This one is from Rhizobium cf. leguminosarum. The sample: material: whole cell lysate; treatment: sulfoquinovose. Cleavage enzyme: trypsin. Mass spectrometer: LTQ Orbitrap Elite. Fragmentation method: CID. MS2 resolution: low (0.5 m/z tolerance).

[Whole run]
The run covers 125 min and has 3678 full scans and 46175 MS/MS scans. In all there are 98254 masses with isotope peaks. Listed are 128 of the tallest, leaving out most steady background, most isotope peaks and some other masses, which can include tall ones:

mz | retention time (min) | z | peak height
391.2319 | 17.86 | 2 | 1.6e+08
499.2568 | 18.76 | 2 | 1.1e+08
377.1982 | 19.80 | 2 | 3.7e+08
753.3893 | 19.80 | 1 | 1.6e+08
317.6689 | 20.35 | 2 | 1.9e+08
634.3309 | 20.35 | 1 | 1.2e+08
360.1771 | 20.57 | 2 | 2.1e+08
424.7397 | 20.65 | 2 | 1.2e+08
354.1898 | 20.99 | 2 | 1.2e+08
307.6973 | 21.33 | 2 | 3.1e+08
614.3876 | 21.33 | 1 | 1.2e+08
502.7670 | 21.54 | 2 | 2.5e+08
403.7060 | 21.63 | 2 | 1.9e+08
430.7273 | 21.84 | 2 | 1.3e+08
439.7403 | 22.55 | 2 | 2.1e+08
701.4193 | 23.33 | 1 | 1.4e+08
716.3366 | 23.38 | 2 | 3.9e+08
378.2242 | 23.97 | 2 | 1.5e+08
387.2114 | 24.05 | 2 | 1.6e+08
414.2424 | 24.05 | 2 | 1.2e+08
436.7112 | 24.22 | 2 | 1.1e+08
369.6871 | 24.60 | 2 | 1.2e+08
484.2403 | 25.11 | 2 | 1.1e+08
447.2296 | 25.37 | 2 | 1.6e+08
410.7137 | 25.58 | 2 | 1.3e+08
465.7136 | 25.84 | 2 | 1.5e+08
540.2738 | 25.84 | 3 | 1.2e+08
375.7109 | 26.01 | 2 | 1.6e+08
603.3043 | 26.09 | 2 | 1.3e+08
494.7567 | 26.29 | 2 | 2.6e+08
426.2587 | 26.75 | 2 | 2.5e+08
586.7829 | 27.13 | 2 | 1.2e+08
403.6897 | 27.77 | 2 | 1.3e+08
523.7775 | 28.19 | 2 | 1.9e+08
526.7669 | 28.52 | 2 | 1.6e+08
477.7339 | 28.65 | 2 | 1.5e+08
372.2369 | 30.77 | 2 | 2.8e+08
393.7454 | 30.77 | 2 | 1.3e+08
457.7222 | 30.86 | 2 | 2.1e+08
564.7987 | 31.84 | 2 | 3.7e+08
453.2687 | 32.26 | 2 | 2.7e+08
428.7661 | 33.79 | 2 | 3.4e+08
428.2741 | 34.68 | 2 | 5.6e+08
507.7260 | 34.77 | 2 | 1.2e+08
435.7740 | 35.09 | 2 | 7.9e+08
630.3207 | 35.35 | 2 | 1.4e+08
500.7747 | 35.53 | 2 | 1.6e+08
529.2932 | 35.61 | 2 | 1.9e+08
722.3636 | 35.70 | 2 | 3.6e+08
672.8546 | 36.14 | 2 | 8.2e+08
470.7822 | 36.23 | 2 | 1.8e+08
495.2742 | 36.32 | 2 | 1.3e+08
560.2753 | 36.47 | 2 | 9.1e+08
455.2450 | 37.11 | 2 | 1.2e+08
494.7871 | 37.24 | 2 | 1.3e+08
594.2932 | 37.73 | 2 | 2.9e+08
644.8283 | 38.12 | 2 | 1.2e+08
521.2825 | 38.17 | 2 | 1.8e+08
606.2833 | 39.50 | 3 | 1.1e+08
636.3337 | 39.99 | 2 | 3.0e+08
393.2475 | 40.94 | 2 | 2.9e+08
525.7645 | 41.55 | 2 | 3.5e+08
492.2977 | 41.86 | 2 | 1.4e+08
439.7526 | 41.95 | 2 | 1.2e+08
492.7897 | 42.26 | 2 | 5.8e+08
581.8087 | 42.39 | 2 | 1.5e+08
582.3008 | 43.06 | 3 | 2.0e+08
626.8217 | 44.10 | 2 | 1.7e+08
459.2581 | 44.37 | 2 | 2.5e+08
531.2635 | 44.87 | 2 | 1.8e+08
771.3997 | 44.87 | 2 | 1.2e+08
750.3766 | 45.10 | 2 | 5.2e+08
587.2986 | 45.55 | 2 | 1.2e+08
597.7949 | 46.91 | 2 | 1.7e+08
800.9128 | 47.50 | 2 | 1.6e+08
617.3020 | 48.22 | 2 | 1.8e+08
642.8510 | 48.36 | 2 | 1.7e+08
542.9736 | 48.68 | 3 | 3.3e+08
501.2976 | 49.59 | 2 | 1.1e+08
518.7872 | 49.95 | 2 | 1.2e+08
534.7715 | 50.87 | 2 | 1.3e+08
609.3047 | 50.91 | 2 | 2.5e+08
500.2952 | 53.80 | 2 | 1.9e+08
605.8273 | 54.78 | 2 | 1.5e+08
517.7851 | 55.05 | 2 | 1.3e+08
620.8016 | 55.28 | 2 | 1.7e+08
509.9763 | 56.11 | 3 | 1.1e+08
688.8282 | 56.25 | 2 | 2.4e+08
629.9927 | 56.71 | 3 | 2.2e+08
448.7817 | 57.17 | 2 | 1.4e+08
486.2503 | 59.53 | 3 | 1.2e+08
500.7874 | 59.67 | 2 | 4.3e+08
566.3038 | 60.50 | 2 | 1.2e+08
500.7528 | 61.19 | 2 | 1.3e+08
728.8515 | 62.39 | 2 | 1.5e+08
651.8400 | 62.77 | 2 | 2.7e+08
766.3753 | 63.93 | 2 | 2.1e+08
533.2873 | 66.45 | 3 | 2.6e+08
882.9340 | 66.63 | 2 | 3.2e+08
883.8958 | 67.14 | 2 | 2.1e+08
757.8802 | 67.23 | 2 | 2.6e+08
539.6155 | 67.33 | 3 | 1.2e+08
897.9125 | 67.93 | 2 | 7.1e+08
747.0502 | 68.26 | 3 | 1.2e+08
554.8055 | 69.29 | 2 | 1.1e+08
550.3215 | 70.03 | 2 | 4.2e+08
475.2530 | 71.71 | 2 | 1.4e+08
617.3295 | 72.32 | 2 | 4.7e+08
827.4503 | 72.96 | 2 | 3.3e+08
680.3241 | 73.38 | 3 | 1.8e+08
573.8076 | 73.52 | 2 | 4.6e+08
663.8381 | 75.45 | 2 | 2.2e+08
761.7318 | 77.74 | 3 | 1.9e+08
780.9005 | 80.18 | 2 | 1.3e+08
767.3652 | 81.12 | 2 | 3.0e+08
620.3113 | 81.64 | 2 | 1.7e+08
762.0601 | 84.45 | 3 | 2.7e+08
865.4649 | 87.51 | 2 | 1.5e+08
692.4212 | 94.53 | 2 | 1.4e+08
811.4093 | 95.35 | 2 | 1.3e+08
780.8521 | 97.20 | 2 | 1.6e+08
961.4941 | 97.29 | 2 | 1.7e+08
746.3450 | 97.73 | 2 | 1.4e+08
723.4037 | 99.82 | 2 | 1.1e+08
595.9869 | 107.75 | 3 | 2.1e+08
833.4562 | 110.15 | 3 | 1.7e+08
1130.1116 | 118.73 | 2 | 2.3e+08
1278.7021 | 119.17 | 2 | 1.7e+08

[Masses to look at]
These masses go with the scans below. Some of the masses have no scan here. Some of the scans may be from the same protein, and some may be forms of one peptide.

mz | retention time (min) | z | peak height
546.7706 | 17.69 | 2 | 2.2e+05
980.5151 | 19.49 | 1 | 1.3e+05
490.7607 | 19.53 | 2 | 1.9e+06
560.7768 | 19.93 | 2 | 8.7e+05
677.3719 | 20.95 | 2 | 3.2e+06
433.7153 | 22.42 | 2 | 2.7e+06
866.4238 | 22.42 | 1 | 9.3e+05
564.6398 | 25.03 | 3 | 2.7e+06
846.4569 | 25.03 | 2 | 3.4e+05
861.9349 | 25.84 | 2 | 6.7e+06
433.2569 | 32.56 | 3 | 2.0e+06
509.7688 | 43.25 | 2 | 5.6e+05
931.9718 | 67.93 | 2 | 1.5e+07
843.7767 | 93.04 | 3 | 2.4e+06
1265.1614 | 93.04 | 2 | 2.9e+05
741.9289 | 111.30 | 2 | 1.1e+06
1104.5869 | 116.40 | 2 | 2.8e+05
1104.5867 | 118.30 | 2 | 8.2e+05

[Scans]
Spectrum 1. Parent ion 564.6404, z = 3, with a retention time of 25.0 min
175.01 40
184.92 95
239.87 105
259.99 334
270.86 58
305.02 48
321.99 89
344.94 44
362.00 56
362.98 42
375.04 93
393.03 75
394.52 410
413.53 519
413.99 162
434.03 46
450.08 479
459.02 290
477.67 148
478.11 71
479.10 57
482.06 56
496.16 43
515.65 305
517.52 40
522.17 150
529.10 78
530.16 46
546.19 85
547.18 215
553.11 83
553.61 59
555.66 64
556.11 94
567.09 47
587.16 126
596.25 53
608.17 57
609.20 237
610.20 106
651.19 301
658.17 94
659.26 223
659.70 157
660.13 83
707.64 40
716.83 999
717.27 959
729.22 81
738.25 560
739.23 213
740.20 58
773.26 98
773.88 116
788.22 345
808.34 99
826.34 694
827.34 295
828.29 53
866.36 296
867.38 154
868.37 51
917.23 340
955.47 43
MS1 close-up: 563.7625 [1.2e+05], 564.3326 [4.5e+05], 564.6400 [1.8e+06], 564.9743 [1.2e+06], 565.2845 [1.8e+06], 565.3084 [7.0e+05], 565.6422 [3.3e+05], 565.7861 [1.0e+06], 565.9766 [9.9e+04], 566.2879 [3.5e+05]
What it could be:
- NRPAGIEKPAAPDDLK 99%
From: NADH-quinone oxidoreductase subunit E (HLI17_07265, A0A7Y2R2H1, Rhizobium laguerreae)
Fragment matches: 259.99 [y2] | 305.02 [b6 2+] | 321.99 [b9 3+] | 375.04 [y3] | 413.53 [y8 2+] | 477.67 [y9 2+] | 482.06 [b9 2+] | 496.16 [b5] | 553.11 [b11 2+] | 587.16 [y5] | 609.20 [b6] | 610.20 [b6 isotope] | 658.17 [y6] | 659.26 [b13 2+] | 716.83 [b14 2+] | 729.22 [y7] | 738.25 [b7] | 739.23 [b7 isotope] | 773.88 [b15 2+] | 808.34 [y8-H2O] | 826.34 [y8] | 827.34 [y8 isotope] | 866.36 [b8] | 867.38 [b8 isotope]

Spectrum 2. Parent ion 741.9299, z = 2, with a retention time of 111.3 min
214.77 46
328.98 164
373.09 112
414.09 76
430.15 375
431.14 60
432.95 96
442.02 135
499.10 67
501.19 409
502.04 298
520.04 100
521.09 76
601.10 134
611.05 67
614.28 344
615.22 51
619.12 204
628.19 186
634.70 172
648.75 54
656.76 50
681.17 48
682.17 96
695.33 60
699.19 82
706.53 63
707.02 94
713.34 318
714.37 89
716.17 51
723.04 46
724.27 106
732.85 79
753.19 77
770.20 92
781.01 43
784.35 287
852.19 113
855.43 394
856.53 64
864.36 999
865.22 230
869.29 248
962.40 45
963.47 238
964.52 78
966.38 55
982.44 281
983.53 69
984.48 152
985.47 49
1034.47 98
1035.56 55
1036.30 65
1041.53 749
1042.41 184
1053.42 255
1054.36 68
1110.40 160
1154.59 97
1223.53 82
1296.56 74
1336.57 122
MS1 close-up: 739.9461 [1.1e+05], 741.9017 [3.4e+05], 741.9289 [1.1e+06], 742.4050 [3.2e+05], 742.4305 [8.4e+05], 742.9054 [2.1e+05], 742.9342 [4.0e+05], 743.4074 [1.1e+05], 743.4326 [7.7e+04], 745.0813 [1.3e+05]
What it could be:
- DVNLGEAAVLAGLLK 99%
From: Penicillin-binding protein, 1A family protein (DLJ82_3135, A0A2Z4YI62, Rhizobium leguminosarum)
Fragment matches: 328.98 [b3] | 373.09 [y3] | 414.09 [a4] | 430.15 [y4] | 431.14 [y4 isotope] | 442.02 [b4] | 499.10 [b5] | 501.19 [y5] | 611.05 [b6-NH3] | 614.28 [y6] | 615.22 [y6 isotope] | 628.19 [b6] | 634.70 [y13 2+] | 681.17 [b7-H2O] | 682.17 [b7-NH3] | 695.33 [y7-H2O] | 699.19 [b7] | 713.34 [y7] | 714.37 [y7 isotope] | 732.85 [p-H2O 2+] | 753.19 [b8-NH3] | 770.20 [b8] | 784.35 [y8] | 852.19 [b9-NH3] | 855.43 [y9] | 856.53 [y9 isotope] | 869.29 [b9] | 966.38 [y10-H2O] | 982.44 [b10] | 983.53 [b10 isotope] | 984.48 [y10] | 985.47 [y10 isotope] | 1036.30 [b11-NH3] | 1041.53 [y11] | 1042.41 [y11 isotope] | 1053.42 [b11] | 1054.36 [b11 isotope] | 1110.40 [b12] | 1154.59 [y12] | 1223.53 [b13] | 1336.57 [b14]

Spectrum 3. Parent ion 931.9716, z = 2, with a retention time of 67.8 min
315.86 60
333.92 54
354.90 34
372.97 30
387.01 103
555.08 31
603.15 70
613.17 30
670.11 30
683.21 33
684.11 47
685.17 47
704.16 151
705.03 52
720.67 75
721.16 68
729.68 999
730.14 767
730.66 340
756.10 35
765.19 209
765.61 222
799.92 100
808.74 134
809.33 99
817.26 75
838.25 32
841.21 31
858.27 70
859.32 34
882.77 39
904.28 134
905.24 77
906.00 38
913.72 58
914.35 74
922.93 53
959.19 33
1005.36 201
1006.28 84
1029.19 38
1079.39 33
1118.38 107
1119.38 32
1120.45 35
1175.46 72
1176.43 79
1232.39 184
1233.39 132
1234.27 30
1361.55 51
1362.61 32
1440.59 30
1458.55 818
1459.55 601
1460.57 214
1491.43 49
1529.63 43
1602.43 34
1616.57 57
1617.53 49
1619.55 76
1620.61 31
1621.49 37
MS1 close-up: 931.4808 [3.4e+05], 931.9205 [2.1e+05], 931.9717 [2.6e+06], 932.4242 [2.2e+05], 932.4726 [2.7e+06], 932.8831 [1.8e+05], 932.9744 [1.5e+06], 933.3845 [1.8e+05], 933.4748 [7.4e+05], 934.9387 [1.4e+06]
What it could be:
- VFSAPEGGLTSLTTEEPK 99%
From: NADH-quinone oxidoreductase subunit E (HLI17_07265, A0A7Y2R2H1, Rhizobium laguerreae)
Fragment matches: 333.92 [b3] | 372.97 [y3] | 387.01 [b4-H2O] | 613.17 [b6-H2O] | 670.11 [b7-H2O] | 704.16 [y6] | 705.03 [y6 isotope] | 729.68 [y14 2+] | 765.61 [y15 2+] | 799.92 [y16-H2O 2+] | 808.74 [y16 2+] | 817.26 [y7] | 858.27 [b9] | 859.32 [b9 isotope] | 904.28 [y8] | 905.24 [y8 isotope] | 922.93 [p-H2O 2+] | 959.19 [b10] | 1005.36 [y9] | 1006.28 [y9 isotope] | 1118.38 [y10] | 1119.38 [y10 isotope] | 1175.46 [y11] | 1232.39 [y12] | 1233.39 [y12 isotope] | 1440.59 [y14-H2O] | 1458.55 [y14] | 1459.55 [y14 isotope] | 1529.63 [y15] | 1616.57 [y16] | 1617.53 [y16 isotope] | 1619.55 [b16] | 1620.61 [b16 isotope]

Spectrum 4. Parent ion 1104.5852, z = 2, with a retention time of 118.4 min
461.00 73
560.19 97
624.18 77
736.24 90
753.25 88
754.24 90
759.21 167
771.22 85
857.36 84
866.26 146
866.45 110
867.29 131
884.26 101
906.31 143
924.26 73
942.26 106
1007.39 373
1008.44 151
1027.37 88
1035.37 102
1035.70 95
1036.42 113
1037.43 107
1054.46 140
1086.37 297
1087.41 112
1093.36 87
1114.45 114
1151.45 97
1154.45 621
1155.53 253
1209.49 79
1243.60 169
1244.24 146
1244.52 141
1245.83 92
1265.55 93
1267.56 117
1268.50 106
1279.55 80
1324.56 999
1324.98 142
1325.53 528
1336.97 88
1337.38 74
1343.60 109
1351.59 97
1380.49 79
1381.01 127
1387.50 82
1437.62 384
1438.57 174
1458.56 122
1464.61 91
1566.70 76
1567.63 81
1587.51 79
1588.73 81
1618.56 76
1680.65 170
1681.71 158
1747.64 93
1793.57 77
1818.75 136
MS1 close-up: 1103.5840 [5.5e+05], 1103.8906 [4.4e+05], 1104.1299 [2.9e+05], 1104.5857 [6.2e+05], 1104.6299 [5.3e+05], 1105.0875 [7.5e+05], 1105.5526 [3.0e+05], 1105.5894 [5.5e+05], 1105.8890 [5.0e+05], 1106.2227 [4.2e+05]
What it could be:
- IEATLNEIGIFTFAQVAGWK 99%
From: NADH-quinone oxidoreductase subunit E (HLI17_07265, A0A7Y2R2H1, Rhizobium laguerreae)
Fragment matches: 461.00 [y4] | 560.19 [y5] | 624.18 [b6-H2O] | 753.25 [b7-H2O] | 754.24 [b7-NH3] | 759.21 [y7] | 771.22 [b7] | 866.26 [b8-H2O] | 884.26 [b8] | 906.31 [y8] | 924.26 [b9-NH3] | 1007.39 [y9] | 1008.44 [y9 isotope] | 1036.42 [b10-H2O] | 1054.46 [b10] | 1154.45 [y10] | 1155.53 [y10 isotope] | 1267.56 [y11] | 1268.50 [y11 isotope] | 1324.56 [y12] | 1437.62 [y13] | 1438.57 [y13 isotope] | 1566.70 [y14] | 1567.63 [y14 isotope] | 1680.65 [y15] | 1681.71 [y15 isotope] | 1818.75 [b17]

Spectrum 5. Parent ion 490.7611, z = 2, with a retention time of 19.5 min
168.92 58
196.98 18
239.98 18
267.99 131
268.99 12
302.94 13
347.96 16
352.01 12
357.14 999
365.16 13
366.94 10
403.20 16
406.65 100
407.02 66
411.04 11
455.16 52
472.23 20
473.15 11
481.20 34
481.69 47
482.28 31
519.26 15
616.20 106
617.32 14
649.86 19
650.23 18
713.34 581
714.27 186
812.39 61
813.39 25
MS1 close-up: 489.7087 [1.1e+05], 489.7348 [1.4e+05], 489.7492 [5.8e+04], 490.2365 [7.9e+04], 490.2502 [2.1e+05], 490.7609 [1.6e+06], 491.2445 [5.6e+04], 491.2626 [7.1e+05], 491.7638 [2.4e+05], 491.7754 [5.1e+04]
What it could be:
- APVPPSEAGR 99%
From: NADH-quinone oxidoreductase subunit E (HLI17_07265, A0A7Y2R2H1, Rhizobium laguerreae)
Fragment matches: 168.92 [b2] | 267.99 [b3] | 357.14 [y7 2+] | 406.65 [y8 2+] | 455.16 [y9 2+] | 481.69 [p-H2O 2+] | 616.20 [y6] | 617.32 [y6 isotope] | 713.34 [y7] | 714.27 [y7 isotope] | 812.39 [y8] | 813.39 [y8 isotope]

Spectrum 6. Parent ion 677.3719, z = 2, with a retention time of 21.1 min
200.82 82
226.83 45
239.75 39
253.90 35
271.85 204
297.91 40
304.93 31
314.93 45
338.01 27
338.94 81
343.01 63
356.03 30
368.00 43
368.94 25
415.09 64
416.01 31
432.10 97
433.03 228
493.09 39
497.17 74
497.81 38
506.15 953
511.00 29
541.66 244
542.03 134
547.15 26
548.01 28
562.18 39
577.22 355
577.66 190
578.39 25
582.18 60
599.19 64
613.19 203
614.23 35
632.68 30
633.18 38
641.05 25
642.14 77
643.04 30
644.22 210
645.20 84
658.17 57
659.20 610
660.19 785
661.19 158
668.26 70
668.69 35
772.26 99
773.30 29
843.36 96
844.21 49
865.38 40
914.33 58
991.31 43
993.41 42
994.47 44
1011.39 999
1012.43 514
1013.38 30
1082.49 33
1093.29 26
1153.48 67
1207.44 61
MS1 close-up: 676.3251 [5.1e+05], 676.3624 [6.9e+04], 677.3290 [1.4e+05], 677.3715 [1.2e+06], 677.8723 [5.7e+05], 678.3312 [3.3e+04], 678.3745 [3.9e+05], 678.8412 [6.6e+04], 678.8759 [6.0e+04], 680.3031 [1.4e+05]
What it could be:
- AEAAPAAKPALTDK 99%
From: NADH-quinone oxidoreductase subunit E (HLI17_07265, A0A7Y2R2H1, Rhizobium laguerreae)
Fragment matches: 200.82 [b2] | 253.90 [b3-H2O] | 271.85 [b3] | 314.93 [a4] | 343.01 [b4] | 493.09 [b6-H2O] | 506.15 [y10 2+] | 511.00 [b6] | 541.66 [y11 2+] | 547.15 [y5] | 577.22 [y12 2+] | 582.18 [b7] | 644.22 [y6] | 645.20 [y6 isotope] | 668.26 [p-H2O 2+] | 772.26 [y7] | 773.30 [y7 isotope] | 843.36 [y8] | 844.21 [y8 isotope] | 914.33 [y9] | 991.31 [b11] | 993.41 [y10-H2O] | 994.47 [y10-NH3] | 1011.39 [y10] | 1012.43 [y10 isotope] | 1082.49 [y11] | 1153.48 [y12] | 1207.44 [b13]

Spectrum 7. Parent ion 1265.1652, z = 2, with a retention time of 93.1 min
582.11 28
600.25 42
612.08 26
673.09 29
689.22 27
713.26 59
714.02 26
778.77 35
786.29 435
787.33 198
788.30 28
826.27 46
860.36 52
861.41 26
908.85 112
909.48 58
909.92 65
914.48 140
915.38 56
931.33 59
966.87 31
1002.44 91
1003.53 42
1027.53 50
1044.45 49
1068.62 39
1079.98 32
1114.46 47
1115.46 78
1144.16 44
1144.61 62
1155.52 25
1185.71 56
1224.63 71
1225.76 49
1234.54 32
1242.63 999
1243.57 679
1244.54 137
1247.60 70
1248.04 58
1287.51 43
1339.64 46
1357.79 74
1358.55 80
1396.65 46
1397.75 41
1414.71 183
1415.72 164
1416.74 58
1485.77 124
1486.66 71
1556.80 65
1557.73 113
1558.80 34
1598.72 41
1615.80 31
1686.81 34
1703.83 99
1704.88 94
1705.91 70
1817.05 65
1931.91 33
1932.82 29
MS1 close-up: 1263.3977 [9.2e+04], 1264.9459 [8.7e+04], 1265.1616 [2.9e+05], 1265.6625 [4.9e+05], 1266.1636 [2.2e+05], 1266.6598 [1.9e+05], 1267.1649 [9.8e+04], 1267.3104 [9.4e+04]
What it could be:
- LEEIIDIFAAGN(deam)GASIKPGTQIDR 99%
From: NADH-quinone oxidoreductase subunit E (HLI17_07265, A0A7Y2R2H1, Rhizobium laguerreae)
Fragment matches: 689.22 [y6] | 713.26 [b6] | 786.29 [y7] | 787.33 [y7 isotope] | 908.85 [y18 2+] | 914.48 [y8] | 915.38 [y8 isotope] | 1027.53 [y9] | 1044.45 [b9] | 1114.46 [y10] | 1115.46 [b10] | 1144.16 [y22 2+] | 1144.61 [a11] | 1185.71 [y11] | 1224.63 [y12-H2O] | 1225.76 [y12-H2O isotope] | 1242.63 [y12] | 1243.57 [y12 isotope] | 1287.51 [b12] | 1339.64 [y13-H2O] | 1357.79 [y13] | 1396.65 [y14-H2O] | 1414.71 [y14] | 1415.72 [b14] | 1416.74 [b14 isotope] | 1485.77 [y15] | 1486.66 [y15 isotope] | 1556.80 [y16] | 1598.72 [b16-NH3] | 1615.80 [b16] | 1686.81 [y17-NH3] | 1703.83 [y17] | 1704.88 [y17 isotope] | 1817.05 [y18] | 1931.91 [y19] | 1932.82 [y19 isotope]

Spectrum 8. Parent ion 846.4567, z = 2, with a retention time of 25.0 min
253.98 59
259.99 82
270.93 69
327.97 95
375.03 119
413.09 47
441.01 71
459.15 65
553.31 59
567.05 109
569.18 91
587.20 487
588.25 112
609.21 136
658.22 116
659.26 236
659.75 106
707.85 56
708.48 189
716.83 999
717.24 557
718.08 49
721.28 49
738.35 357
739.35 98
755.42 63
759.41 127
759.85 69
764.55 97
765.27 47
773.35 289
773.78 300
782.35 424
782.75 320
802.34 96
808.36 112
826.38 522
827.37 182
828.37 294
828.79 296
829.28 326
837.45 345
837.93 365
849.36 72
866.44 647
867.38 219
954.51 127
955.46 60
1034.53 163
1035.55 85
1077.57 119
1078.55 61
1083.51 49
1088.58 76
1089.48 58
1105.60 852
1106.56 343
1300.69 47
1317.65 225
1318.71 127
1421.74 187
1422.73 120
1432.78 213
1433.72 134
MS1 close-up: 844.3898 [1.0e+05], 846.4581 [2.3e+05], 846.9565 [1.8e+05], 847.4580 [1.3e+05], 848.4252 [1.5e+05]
The same neutral mass as scan 1, at another charge and at about the same time. Recurring here: that scan's b7, b8, b11 2+, b13 2+, b14 2+, y5, y6 and y8.
What it could be:
- NRPAGIEKPAAPDDLK 99%
From: NADH-quinone oxidoreductase subunit E (HLI17_07265, A0A7Y2R2H1, Rhizobium laguerreae)
Fragment matches: 253.98 [b2-NH3] | 553.31 [b11 2+] | 569.18 [y5-H2O] | 587.20 [y5] | 588.25 [y5 isotope] | 609.21 [b6] | 658.22 [y6] | 659.26 [b13 2+] | 716.83 [b14 2+] | 721.28 [b7-NH3] | 738.35 [b7] | 739.35 [b7 isotope] | 773.35 [b15 2+] | 808.36 [y8-H2O] | 826.38 [y8] | 827.37 [y8 isotope] | 837.45 [p-H2O 2+] | 849.36 [b8-NH3] | 866.44 [b8] | 867.38 [b8 isotope] | 954.51 [y9] | 955.46 [y9 isotope] | 1034.53 [b10] | 1035.55 [b10 isotope] | 1077.57 [a11] | 1083.51 [y10] | 1088.58 [b11-NH3] | 1089.48 [b11-NH3 isotope] | 1105.60 [b11] | 1106.56 [b11 isotope] | 1300.69 [b13-NH3] | 1317.65 [b13] | 1318.71 [b13 isotope] | 1421.74 [y14] | 1422.73 [y14 isotope] | 1432.78 [b14] | 1433.72 [b14 isotope]

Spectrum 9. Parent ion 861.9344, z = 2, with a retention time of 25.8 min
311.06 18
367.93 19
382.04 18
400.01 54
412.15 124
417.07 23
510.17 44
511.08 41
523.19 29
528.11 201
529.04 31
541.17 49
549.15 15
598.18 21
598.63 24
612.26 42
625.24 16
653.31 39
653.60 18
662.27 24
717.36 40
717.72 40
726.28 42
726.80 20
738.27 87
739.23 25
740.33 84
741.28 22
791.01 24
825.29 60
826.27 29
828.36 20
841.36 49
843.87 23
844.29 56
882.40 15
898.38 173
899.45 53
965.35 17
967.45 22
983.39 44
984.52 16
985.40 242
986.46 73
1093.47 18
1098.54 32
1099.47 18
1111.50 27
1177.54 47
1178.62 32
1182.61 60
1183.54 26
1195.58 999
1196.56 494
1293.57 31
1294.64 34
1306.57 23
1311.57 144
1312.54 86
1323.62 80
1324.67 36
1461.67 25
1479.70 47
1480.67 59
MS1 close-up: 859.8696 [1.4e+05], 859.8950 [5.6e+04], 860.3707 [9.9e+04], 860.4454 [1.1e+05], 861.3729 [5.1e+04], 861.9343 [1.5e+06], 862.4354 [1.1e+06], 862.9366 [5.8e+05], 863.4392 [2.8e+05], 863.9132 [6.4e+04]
What it could be:
- AAEQQPISGTGAAEPAPK 99%
From: NADH-quinone oxidoreductase subunit E (HLI17_07265, A0A7Y2R2H1, Rhizobium laguerreae)
Fragment matches: 400.01 [b4] | 412.15 [y4] | 510.17 [b5-H2O] | 523.19 [y5-H2O] | 528.11 [b5] | 529.04 [b5 isotope] | 541.17 [y5] | 612.26 [y6] | 625.24 [b6] | 662.27 [y14 2+] | 726.28 [y15 2+] | 738.27 [b7] | 739.23 [b7 isotope] | 740.33 [y8] | 741.28 [y8 isotope] | 791.01 [y16 2+] | 825.29 [b8] | 826.27 [b8 isotope] | 841.36 [y9] | 882.40 [b9] | 898.38 [y10] | 899.45 [y10 isotope] | 965.35 [b10-H2O] | 967.45 [y11-H2O] | 983.39 [b10] | 984.52 [b10 isotope] | 985.40 [y11] | 986.46 [y11 isotope] | 1093.47 [b12-H2O] | 1098.54 [y12] | 1099.47 [y12 isotope] | 1111.50 [b12] | 1177.54 [y13-H2O] | 1182.61 [b13] | 1183.54 [b13 isotope] | 1195.58 [y13] | 1196.56 [y13 isotope] | 1293.57 [b14-H2O] | 1294.64 [b14-NH3] | 1306.57 [y14-NH3] | 1311.57 [b14] | 1312.54 [b14 isotope] | 1323.62 [y14] | 1324.67 [y14 isotope] | 1461.67 [b16-H2O] | 1479.70 [b16]

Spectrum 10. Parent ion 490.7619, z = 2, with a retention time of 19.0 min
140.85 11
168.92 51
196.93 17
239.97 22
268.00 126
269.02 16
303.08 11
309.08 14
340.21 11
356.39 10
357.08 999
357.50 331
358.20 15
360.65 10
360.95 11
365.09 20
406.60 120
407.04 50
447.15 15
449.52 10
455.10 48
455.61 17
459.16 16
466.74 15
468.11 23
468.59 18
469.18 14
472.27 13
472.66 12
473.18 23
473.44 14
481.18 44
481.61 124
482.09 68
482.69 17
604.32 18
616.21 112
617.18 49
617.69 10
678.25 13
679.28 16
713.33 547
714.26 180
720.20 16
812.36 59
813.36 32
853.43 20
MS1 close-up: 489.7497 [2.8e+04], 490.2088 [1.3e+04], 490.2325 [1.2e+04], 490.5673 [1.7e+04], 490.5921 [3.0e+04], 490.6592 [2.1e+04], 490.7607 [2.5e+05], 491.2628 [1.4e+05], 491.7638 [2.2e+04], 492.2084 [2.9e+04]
The same precursor as scan 5 and at about the same time. Recurring here: that scan's b2, b3, y6, y7, y7 2+, y8, y8 2+ and y9 2+.
What it could be:
- APVPPSEAGR 98%
From: NADH-quinone oxidoreductase subunit E (HLI17_07265, A0A7Y2R2H1, Rhizobium laguerreae)
Fragment matches: 168.92 [b2] | 239.97 [a3] | 268.00 [b3] | 357.08 [y7 2+] | 406.60 [y8 2+] | 455.10 [y9 2+] | 481.61 [p-H2O 2+] | 616.21 [y6] | 617.18 [y6 isotope] | 713.33 [y7] | 714.26 [y7 isotope] | 812.36 [y8] | 813.36 [y8 isotope]

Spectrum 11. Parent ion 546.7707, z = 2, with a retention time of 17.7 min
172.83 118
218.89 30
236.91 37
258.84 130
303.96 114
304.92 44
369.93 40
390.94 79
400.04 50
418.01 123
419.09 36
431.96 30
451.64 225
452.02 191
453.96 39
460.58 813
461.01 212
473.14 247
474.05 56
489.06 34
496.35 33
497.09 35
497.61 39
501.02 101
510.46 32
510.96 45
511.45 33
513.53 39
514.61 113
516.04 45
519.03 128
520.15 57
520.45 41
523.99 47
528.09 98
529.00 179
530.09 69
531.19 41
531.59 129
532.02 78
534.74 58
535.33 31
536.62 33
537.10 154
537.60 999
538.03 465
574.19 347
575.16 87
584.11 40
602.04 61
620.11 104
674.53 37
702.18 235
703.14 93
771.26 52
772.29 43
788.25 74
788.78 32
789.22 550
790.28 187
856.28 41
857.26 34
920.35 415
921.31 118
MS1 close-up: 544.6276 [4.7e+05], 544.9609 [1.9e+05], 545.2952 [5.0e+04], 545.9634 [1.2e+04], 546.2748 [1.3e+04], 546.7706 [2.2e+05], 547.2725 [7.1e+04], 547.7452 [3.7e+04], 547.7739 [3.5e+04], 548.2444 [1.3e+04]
What it could be:
- TAMSQTPASAK 99%
From: Penicillin-binding protein, 1A family protein (DLJ82_3135, A0A2Z4YI62, Rhizobium leguminosarum)
Fragment matches: 172.83 [b2] | 303.96 [b3] | 390.94 [b4] | 451.64 [y9-H2O 2+] | 460.58 [y9 2+] | 473.14 [y5] | 474.05 [y5 isotope] | 501.02 [b5-H2O] | 519.03 [b5] | 520.15 [b5 isotope] | 537.60 [p-H2O 2+] | 574.19 [y6] | 575.16 [y6 isotope] | 602.04 [b6-H2O] | 620.11 [b6] | 702.18 [y7] | 703.14 [y7 isotope] | 788.25 [b8] | 789.22 [y8] | 790.28 [y8 isotope] | 920.35 [y9] | 921.31 [y9 isotope]

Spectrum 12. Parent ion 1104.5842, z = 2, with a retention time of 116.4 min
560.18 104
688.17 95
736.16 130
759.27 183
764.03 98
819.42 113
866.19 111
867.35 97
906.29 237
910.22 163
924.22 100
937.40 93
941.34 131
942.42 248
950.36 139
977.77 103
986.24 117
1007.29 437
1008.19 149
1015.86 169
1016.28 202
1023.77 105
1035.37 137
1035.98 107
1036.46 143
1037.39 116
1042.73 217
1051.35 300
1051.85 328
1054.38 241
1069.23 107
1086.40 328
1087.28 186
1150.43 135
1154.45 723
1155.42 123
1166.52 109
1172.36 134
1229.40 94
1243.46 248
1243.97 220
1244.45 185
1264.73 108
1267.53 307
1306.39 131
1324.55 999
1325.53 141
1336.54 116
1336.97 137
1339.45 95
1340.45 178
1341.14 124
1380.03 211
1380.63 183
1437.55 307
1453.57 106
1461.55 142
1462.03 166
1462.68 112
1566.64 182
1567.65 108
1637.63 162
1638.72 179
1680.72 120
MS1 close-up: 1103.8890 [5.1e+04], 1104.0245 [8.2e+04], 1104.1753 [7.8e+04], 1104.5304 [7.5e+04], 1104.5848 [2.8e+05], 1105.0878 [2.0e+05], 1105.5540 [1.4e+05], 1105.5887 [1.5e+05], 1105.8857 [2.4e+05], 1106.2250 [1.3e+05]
The same precursor as scan 4, but 2 min earlier. Recurring here: that scan's y8, y9, y10, y11, y12, y13, y14 and y15.
What it could be:
- IEATLNEIGIFTFAQVAGWK 99%
From: NADH-quinone oxidoreductase subunit E (HLI17_07265, A0A7Y2R2H1, Rhizobium laguerreae)
Fragment matches: 560.18 [y5] | 688.17 [y6] | 759.27 [y7] | 866.19 [b8-H2O] | 906.29 [y8] | 924.22 [b9-NH3] | 941.34 [b9] | 1007.29 [y9] | 1008.19 [y9 isotope] | 1036.46 [b10-H2O] | 1054.38 [b10] | 1154.45 [y10] | 1155.42 [y10 isotope] | 1267.53 [y11] | 1324.55 [y12] | 1325.53 [y12 isotope] | 1437.55 [y13] | 1566.64 [y14] | 1567.65 [y14 isotope] | 1680.72 [y15]

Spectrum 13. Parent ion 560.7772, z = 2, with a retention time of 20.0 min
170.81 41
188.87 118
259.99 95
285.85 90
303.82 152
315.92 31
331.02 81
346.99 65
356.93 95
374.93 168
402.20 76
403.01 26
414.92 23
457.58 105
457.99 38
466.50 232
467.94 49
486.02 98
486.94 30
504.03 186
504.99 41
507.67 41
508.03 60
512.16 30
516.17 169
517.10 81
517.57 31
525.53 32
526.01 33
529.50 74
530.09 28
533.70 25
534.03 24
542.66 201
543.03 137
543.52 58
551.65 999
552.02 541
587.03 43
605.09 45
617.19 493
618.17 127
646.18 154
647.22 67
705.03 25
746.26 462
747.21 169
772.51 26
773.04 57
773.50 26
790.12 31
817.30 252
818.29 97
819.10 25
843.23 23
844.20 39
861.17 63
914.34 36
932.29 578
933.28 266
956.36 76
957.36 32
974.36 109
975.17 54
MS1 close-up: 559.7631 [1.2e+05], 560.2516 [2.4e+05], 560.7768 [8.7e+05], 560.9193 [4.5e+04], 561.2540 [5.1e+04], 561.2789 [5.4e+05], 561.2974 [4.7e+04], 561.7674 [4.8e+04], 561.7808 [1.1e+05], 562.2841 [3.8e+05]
What it could be:
- STDAETNAALK 99%
From: NADH-quinone oxidoreductase subunit E (HLI17_07265, A0A7Y2R2H1, Rhizobium laguerreae)
Fragment matches: 188.87 [b2] | 259.99 [y2] | 285.85 [b3-H2O] | 303.82 [b3] | 331.02 [y3] | 346.99 [a4] | 356.93 [b4-H2O] | 374.93 [b4] | 402.20 [y4] | 403.01 [y4 isotope] | 457.58 [y9-H2O 2+] | 466.50 [y9 2+] | 486.02 [b5-H2O] | 486.94 [b5-H2O isotope] | 504.03 [b5] | 504.99 [b5 isotope] | 516.17 [y5] | 551.65 [p-H2O 2+] | 587.03 [b6-H2O] | 605.09 [b6] | 617.19 [y6] | 618.17 [y6 isotope] | 746.26 [y7] | 747.21 [y7 isotope] | 790.12 [b8] | 817.30 [y8] | 818.29 [y8 isotope] | 843.23 [b9-H2O] | 844.20 [b9-NH3] | 861.17 [b9] | 914.34 [y9-H2O] | 932.29 [y9] | 933.28 [y9 isotope] | 956.36 [b10-H2O] | 974.36 [b10] | 975.17 [b10 isotope]

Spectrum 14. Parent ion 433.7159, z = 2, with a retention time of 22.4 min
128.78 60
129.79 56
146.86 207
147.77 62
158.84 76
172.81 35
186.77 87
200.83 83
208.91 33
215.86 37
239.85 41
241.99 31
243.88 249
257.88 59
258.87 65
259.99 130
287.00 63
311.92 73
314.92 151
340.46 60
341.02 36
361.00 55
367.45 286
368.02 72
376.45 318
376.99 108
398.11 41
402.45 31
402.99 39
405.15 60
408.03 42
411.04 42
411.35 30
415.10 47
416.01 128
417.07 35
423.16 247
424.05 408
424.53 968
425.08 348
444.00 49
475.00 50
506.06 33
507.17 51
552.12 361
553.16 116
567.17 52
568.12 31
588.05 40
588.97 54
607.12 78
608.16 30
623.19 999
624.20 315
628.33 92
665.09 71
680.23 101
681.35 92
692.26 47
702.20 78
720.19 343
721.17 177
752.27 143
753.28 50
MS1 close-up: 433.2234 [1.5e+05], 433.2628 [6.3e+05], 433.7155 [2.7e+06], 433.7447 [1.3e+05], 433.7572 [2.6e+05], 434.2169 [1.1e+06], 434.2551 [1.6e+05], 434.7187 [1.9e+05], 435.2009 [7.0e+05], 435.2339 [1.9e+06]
What it could be:
- GGEAEYIK 99%
From: NADH-quinone oxidoreductase subunit E (HLI17_07265, A0A7Y2R2H1, Rhizobium laguerreae)
Fragment matches: 146.86 [y1] | 215.86 [a3] | 241.99 [y2-H2O] | 243.88 [b3] | 259.99 [y2] | 287.00 [a4] | 314.92 [b4] | 376.45 [y6 2+] | 416.01 [a5] | 423.16 [y3] | 424.53 [p-H2O 2+] | 444.00 [b5] | 552.12 [y4] | 553.16 [y4 isotope] | 588.97 [b6-H2O] | 607.12 [b6] | 608.16 [b6 isotope] | 623.19 [y5] | 624.20 [y5 isotope] | 702.20 [b7-H2O] | 720.19 [b7] | 721.17 [b7 isotope] | 752.27 [y6] | 753.28 [y6 isotope]

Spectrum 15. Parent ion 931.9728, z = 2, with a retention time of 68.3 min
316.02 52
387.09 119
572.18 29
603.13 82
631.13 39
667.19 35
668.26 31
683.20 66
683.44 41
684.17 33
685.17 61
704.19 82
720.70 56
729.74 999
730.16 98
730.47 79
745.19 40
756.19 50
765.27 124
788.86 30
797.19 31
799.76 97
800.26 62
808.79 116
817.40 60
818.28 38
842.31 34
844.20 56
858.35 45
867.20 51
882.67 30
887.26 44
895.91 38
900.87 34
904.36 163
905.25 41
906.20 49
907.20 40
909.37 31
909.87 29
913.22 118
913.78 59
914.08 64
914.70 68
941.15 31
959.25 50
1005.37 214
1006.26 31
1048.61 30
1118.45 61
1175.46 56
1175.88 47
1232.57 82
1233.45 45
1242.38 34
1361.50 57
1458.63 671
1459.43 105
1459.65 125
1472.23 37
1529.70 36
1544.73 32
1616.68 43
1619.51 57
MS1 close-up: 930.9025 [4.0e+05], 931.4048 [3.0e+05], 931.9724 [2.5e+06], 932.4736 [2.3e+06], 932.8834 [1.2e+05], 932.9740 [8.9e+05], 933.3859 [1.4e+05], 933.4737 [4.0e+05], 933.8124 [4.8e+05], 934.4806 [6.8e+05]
Same precursor as scan 3. Shared peaks include scan 3's y11, y12, y14, y14 2+, y15, y15 2+, y16 and y16 2+.
What it could be:
- VFSAPEGGLTSLTTEEPK 99%
From: NADH-quinone oxidoreductase subunit E (HLI17_07265, A0A7Y2R2H1, Rhizobium laguerreae)
Fragment matches: 316.02 [b3-H2O] | 387.09 [b4-H2O] | 603.13 [y5] | 631.13 [b6] | 704.19 [y6] | 729.74 [y14 2+] | 745.19 [b8] | 765.27 [y15 2+] | 799.76 [y16-H2O 2+] | 800.26 [y7-NH3] | 808.79 [y16 2+] | 817.40 [y7] | 818.28 [y7 isotope] | 858.35 [b9] | 887.26 [y8-NH3] | 904.36 [y8] | 905.25 [y8 isotope] | 959.25 [b10] | 1005.37 [y9] | 1006.26 [y9 isotope] | 1118.45 [y10] | 1175.46 [y11] | 1232.57 [y12] | 1233.45 [y12 isotope] | 1458.63 [y14] | 1529.70 [y15] | 1616.68 [y16] | 1619.51 [b16]

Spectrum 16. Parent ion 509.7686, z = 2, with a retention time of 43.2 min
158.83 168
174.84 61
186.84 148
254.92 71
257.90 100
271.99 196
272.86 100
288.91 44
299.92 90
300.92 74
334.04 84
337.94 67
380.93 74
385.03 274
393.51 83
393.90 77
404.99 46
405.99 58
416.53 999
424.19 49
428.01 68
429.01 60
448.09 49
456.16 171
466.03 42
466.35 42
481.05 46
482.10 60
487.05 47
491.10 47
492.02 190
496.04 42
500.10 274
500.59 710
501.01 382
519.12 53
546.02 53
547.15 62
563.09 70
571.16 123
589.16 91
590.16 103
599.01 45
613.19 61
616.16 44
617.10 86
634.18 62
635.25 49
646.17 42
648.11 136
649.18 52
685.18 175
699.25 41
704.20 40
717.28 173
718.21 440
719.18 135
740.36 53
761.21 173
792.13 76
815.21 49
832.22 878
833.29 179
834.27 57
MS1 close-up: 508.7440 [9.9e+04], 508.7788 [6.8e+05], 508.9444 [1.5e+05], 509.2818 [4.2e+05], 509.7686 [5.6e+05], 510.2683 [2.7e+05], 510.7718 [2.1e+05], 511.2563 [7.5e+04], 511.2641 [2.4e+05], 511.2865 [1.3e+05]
What it could be:
- SVFNDAPIR 99%
From: Penicillin-binding protein, 1A family protein (DLJ82_3135, A0A2Z4YI62, Rhizobium leguminosarum)
Fragment matches: 186.84 [b2] | 334.04 [b3] | 385.03 [y3] | 416.53 [y7 2+] | 448.09 [b4] | 456.16 [y4] | 500.59 [p-H2O 2+] | 546.02 [b5-NH3] | 563.09 [b5] | 571.16 [y5] | 616.16 [b6-H2O] | 617.10 [b6-NH3] | 634.18 [b6] | 685.18 [y6] | 815.21 [y7-NH3] | 832.22 [y7] | 833.29 [y7 isotope]

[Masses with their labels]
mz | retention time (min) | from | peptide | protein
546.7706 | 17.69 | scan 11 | TAMSQTPASAK | Penicillin-binding protein, 1A family protein (A0A2Z4YI62)
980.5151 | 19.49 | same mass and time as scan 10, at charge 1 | APVPPSEAGR | NADH-quinone oxidoreductase subunit E (A0A7Y2R2H1)
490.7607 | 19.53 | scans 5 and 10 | APVPPSEAGR | NADH-quinone oxidoreductase subunit E (A0A7Y2R2H1)
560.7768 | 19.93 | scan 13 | STDAETNAALK | NADH-quinone oxidoreductase subunit E (A0A7Y2R2H1)
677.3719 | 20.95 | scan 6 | AEAAPAAKPALTDK | NADH-quinone oxidoreductase subunit E (A0A7Y2R2H1)
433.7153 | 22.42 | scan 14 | GGEAEYIK | NADH-quinone oxidoreductase subunit E (A0A7Y2R2H1)
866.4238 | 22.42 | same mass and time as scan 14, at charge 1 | GGEAEYIK | NADH-quinone oxidoreductase subunit E (A0A7Y2R2H1)
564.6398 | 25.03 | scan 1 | NRPAGIEKPAAPDDLK | NADH-quinone oxidoreductase subunit E (A0A7Y2R2H1)
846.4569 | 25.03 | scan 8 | NRPAGIEKPAAPDDLK | NADH-quinone oxidoreductase subunit E (A0A7Y2R2H1)
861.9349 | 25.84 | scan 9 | AAEQQPISGTGAAEPAPK | NADH-quinone oxidoreductase subunit E (A0A7Y2R2H1)
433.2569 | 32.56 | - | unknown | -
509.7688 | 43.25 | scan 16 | SVFNDAPIR | Penicillin-binding protein, 1A family protein (A0A2Z4YI62)
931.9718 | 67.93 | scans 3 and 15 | VFSAPEGGLTSLTTEEPK | NADH-quinone oxidoreductase subunit E (A0A7Y2R2H1)
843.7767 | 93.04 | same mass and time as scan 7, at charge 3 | LEEIIDIFAAGN(deam)GASIKPGTQIDR | NADH-quinone oxidoreductase subunit E (A0A7Y2R2H1)
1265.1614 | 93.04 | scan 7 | LEEIIDIFAAGN(deam)GASIKPGTQIDR | NADH-quinone oxidoreductase subunit E (A0A7Y2R2H1)
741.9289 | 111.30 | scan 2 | DVNLGEAAVLAGLLK | Penicillin-binding protein, 1A family protein (A0A2Z4YI62)
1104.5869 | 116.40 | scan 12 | IEATLNEIGIFTFAQVAGWK | NADH-quinone oxidoreductase subunit E (A0A7Y2R2H1)
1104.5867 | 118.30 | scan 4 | IEATLNEIGIFTFAQVAGWK | NADH-quinone oxidoreductase subunit E (A0A7Y2R2H1)

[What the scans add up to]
- Scans 1, 3, 4, 5, 6, 7, 8, 9, 10, 12, 13, 14 and 15: 9 peptides of NADH-quinone oxidoreductase subunit E (HLI17_07265, A0A7Y2R2H1, Rhizobium laguerreae). These scans cover residues 165-206, 226-235, 238-248, 263-280, 285-314, 323-342 and 374-381 of its 388 residues.
- Scans 2, 11 and 16: 3 peptides of Penicillin-binding protein, 1A family protein (DLJ82_3135, A0A2Z4YI62, Rhizobium leguminosarum). These scans cover residues 265-279, 317-327 and 446-454 of its 786 residues.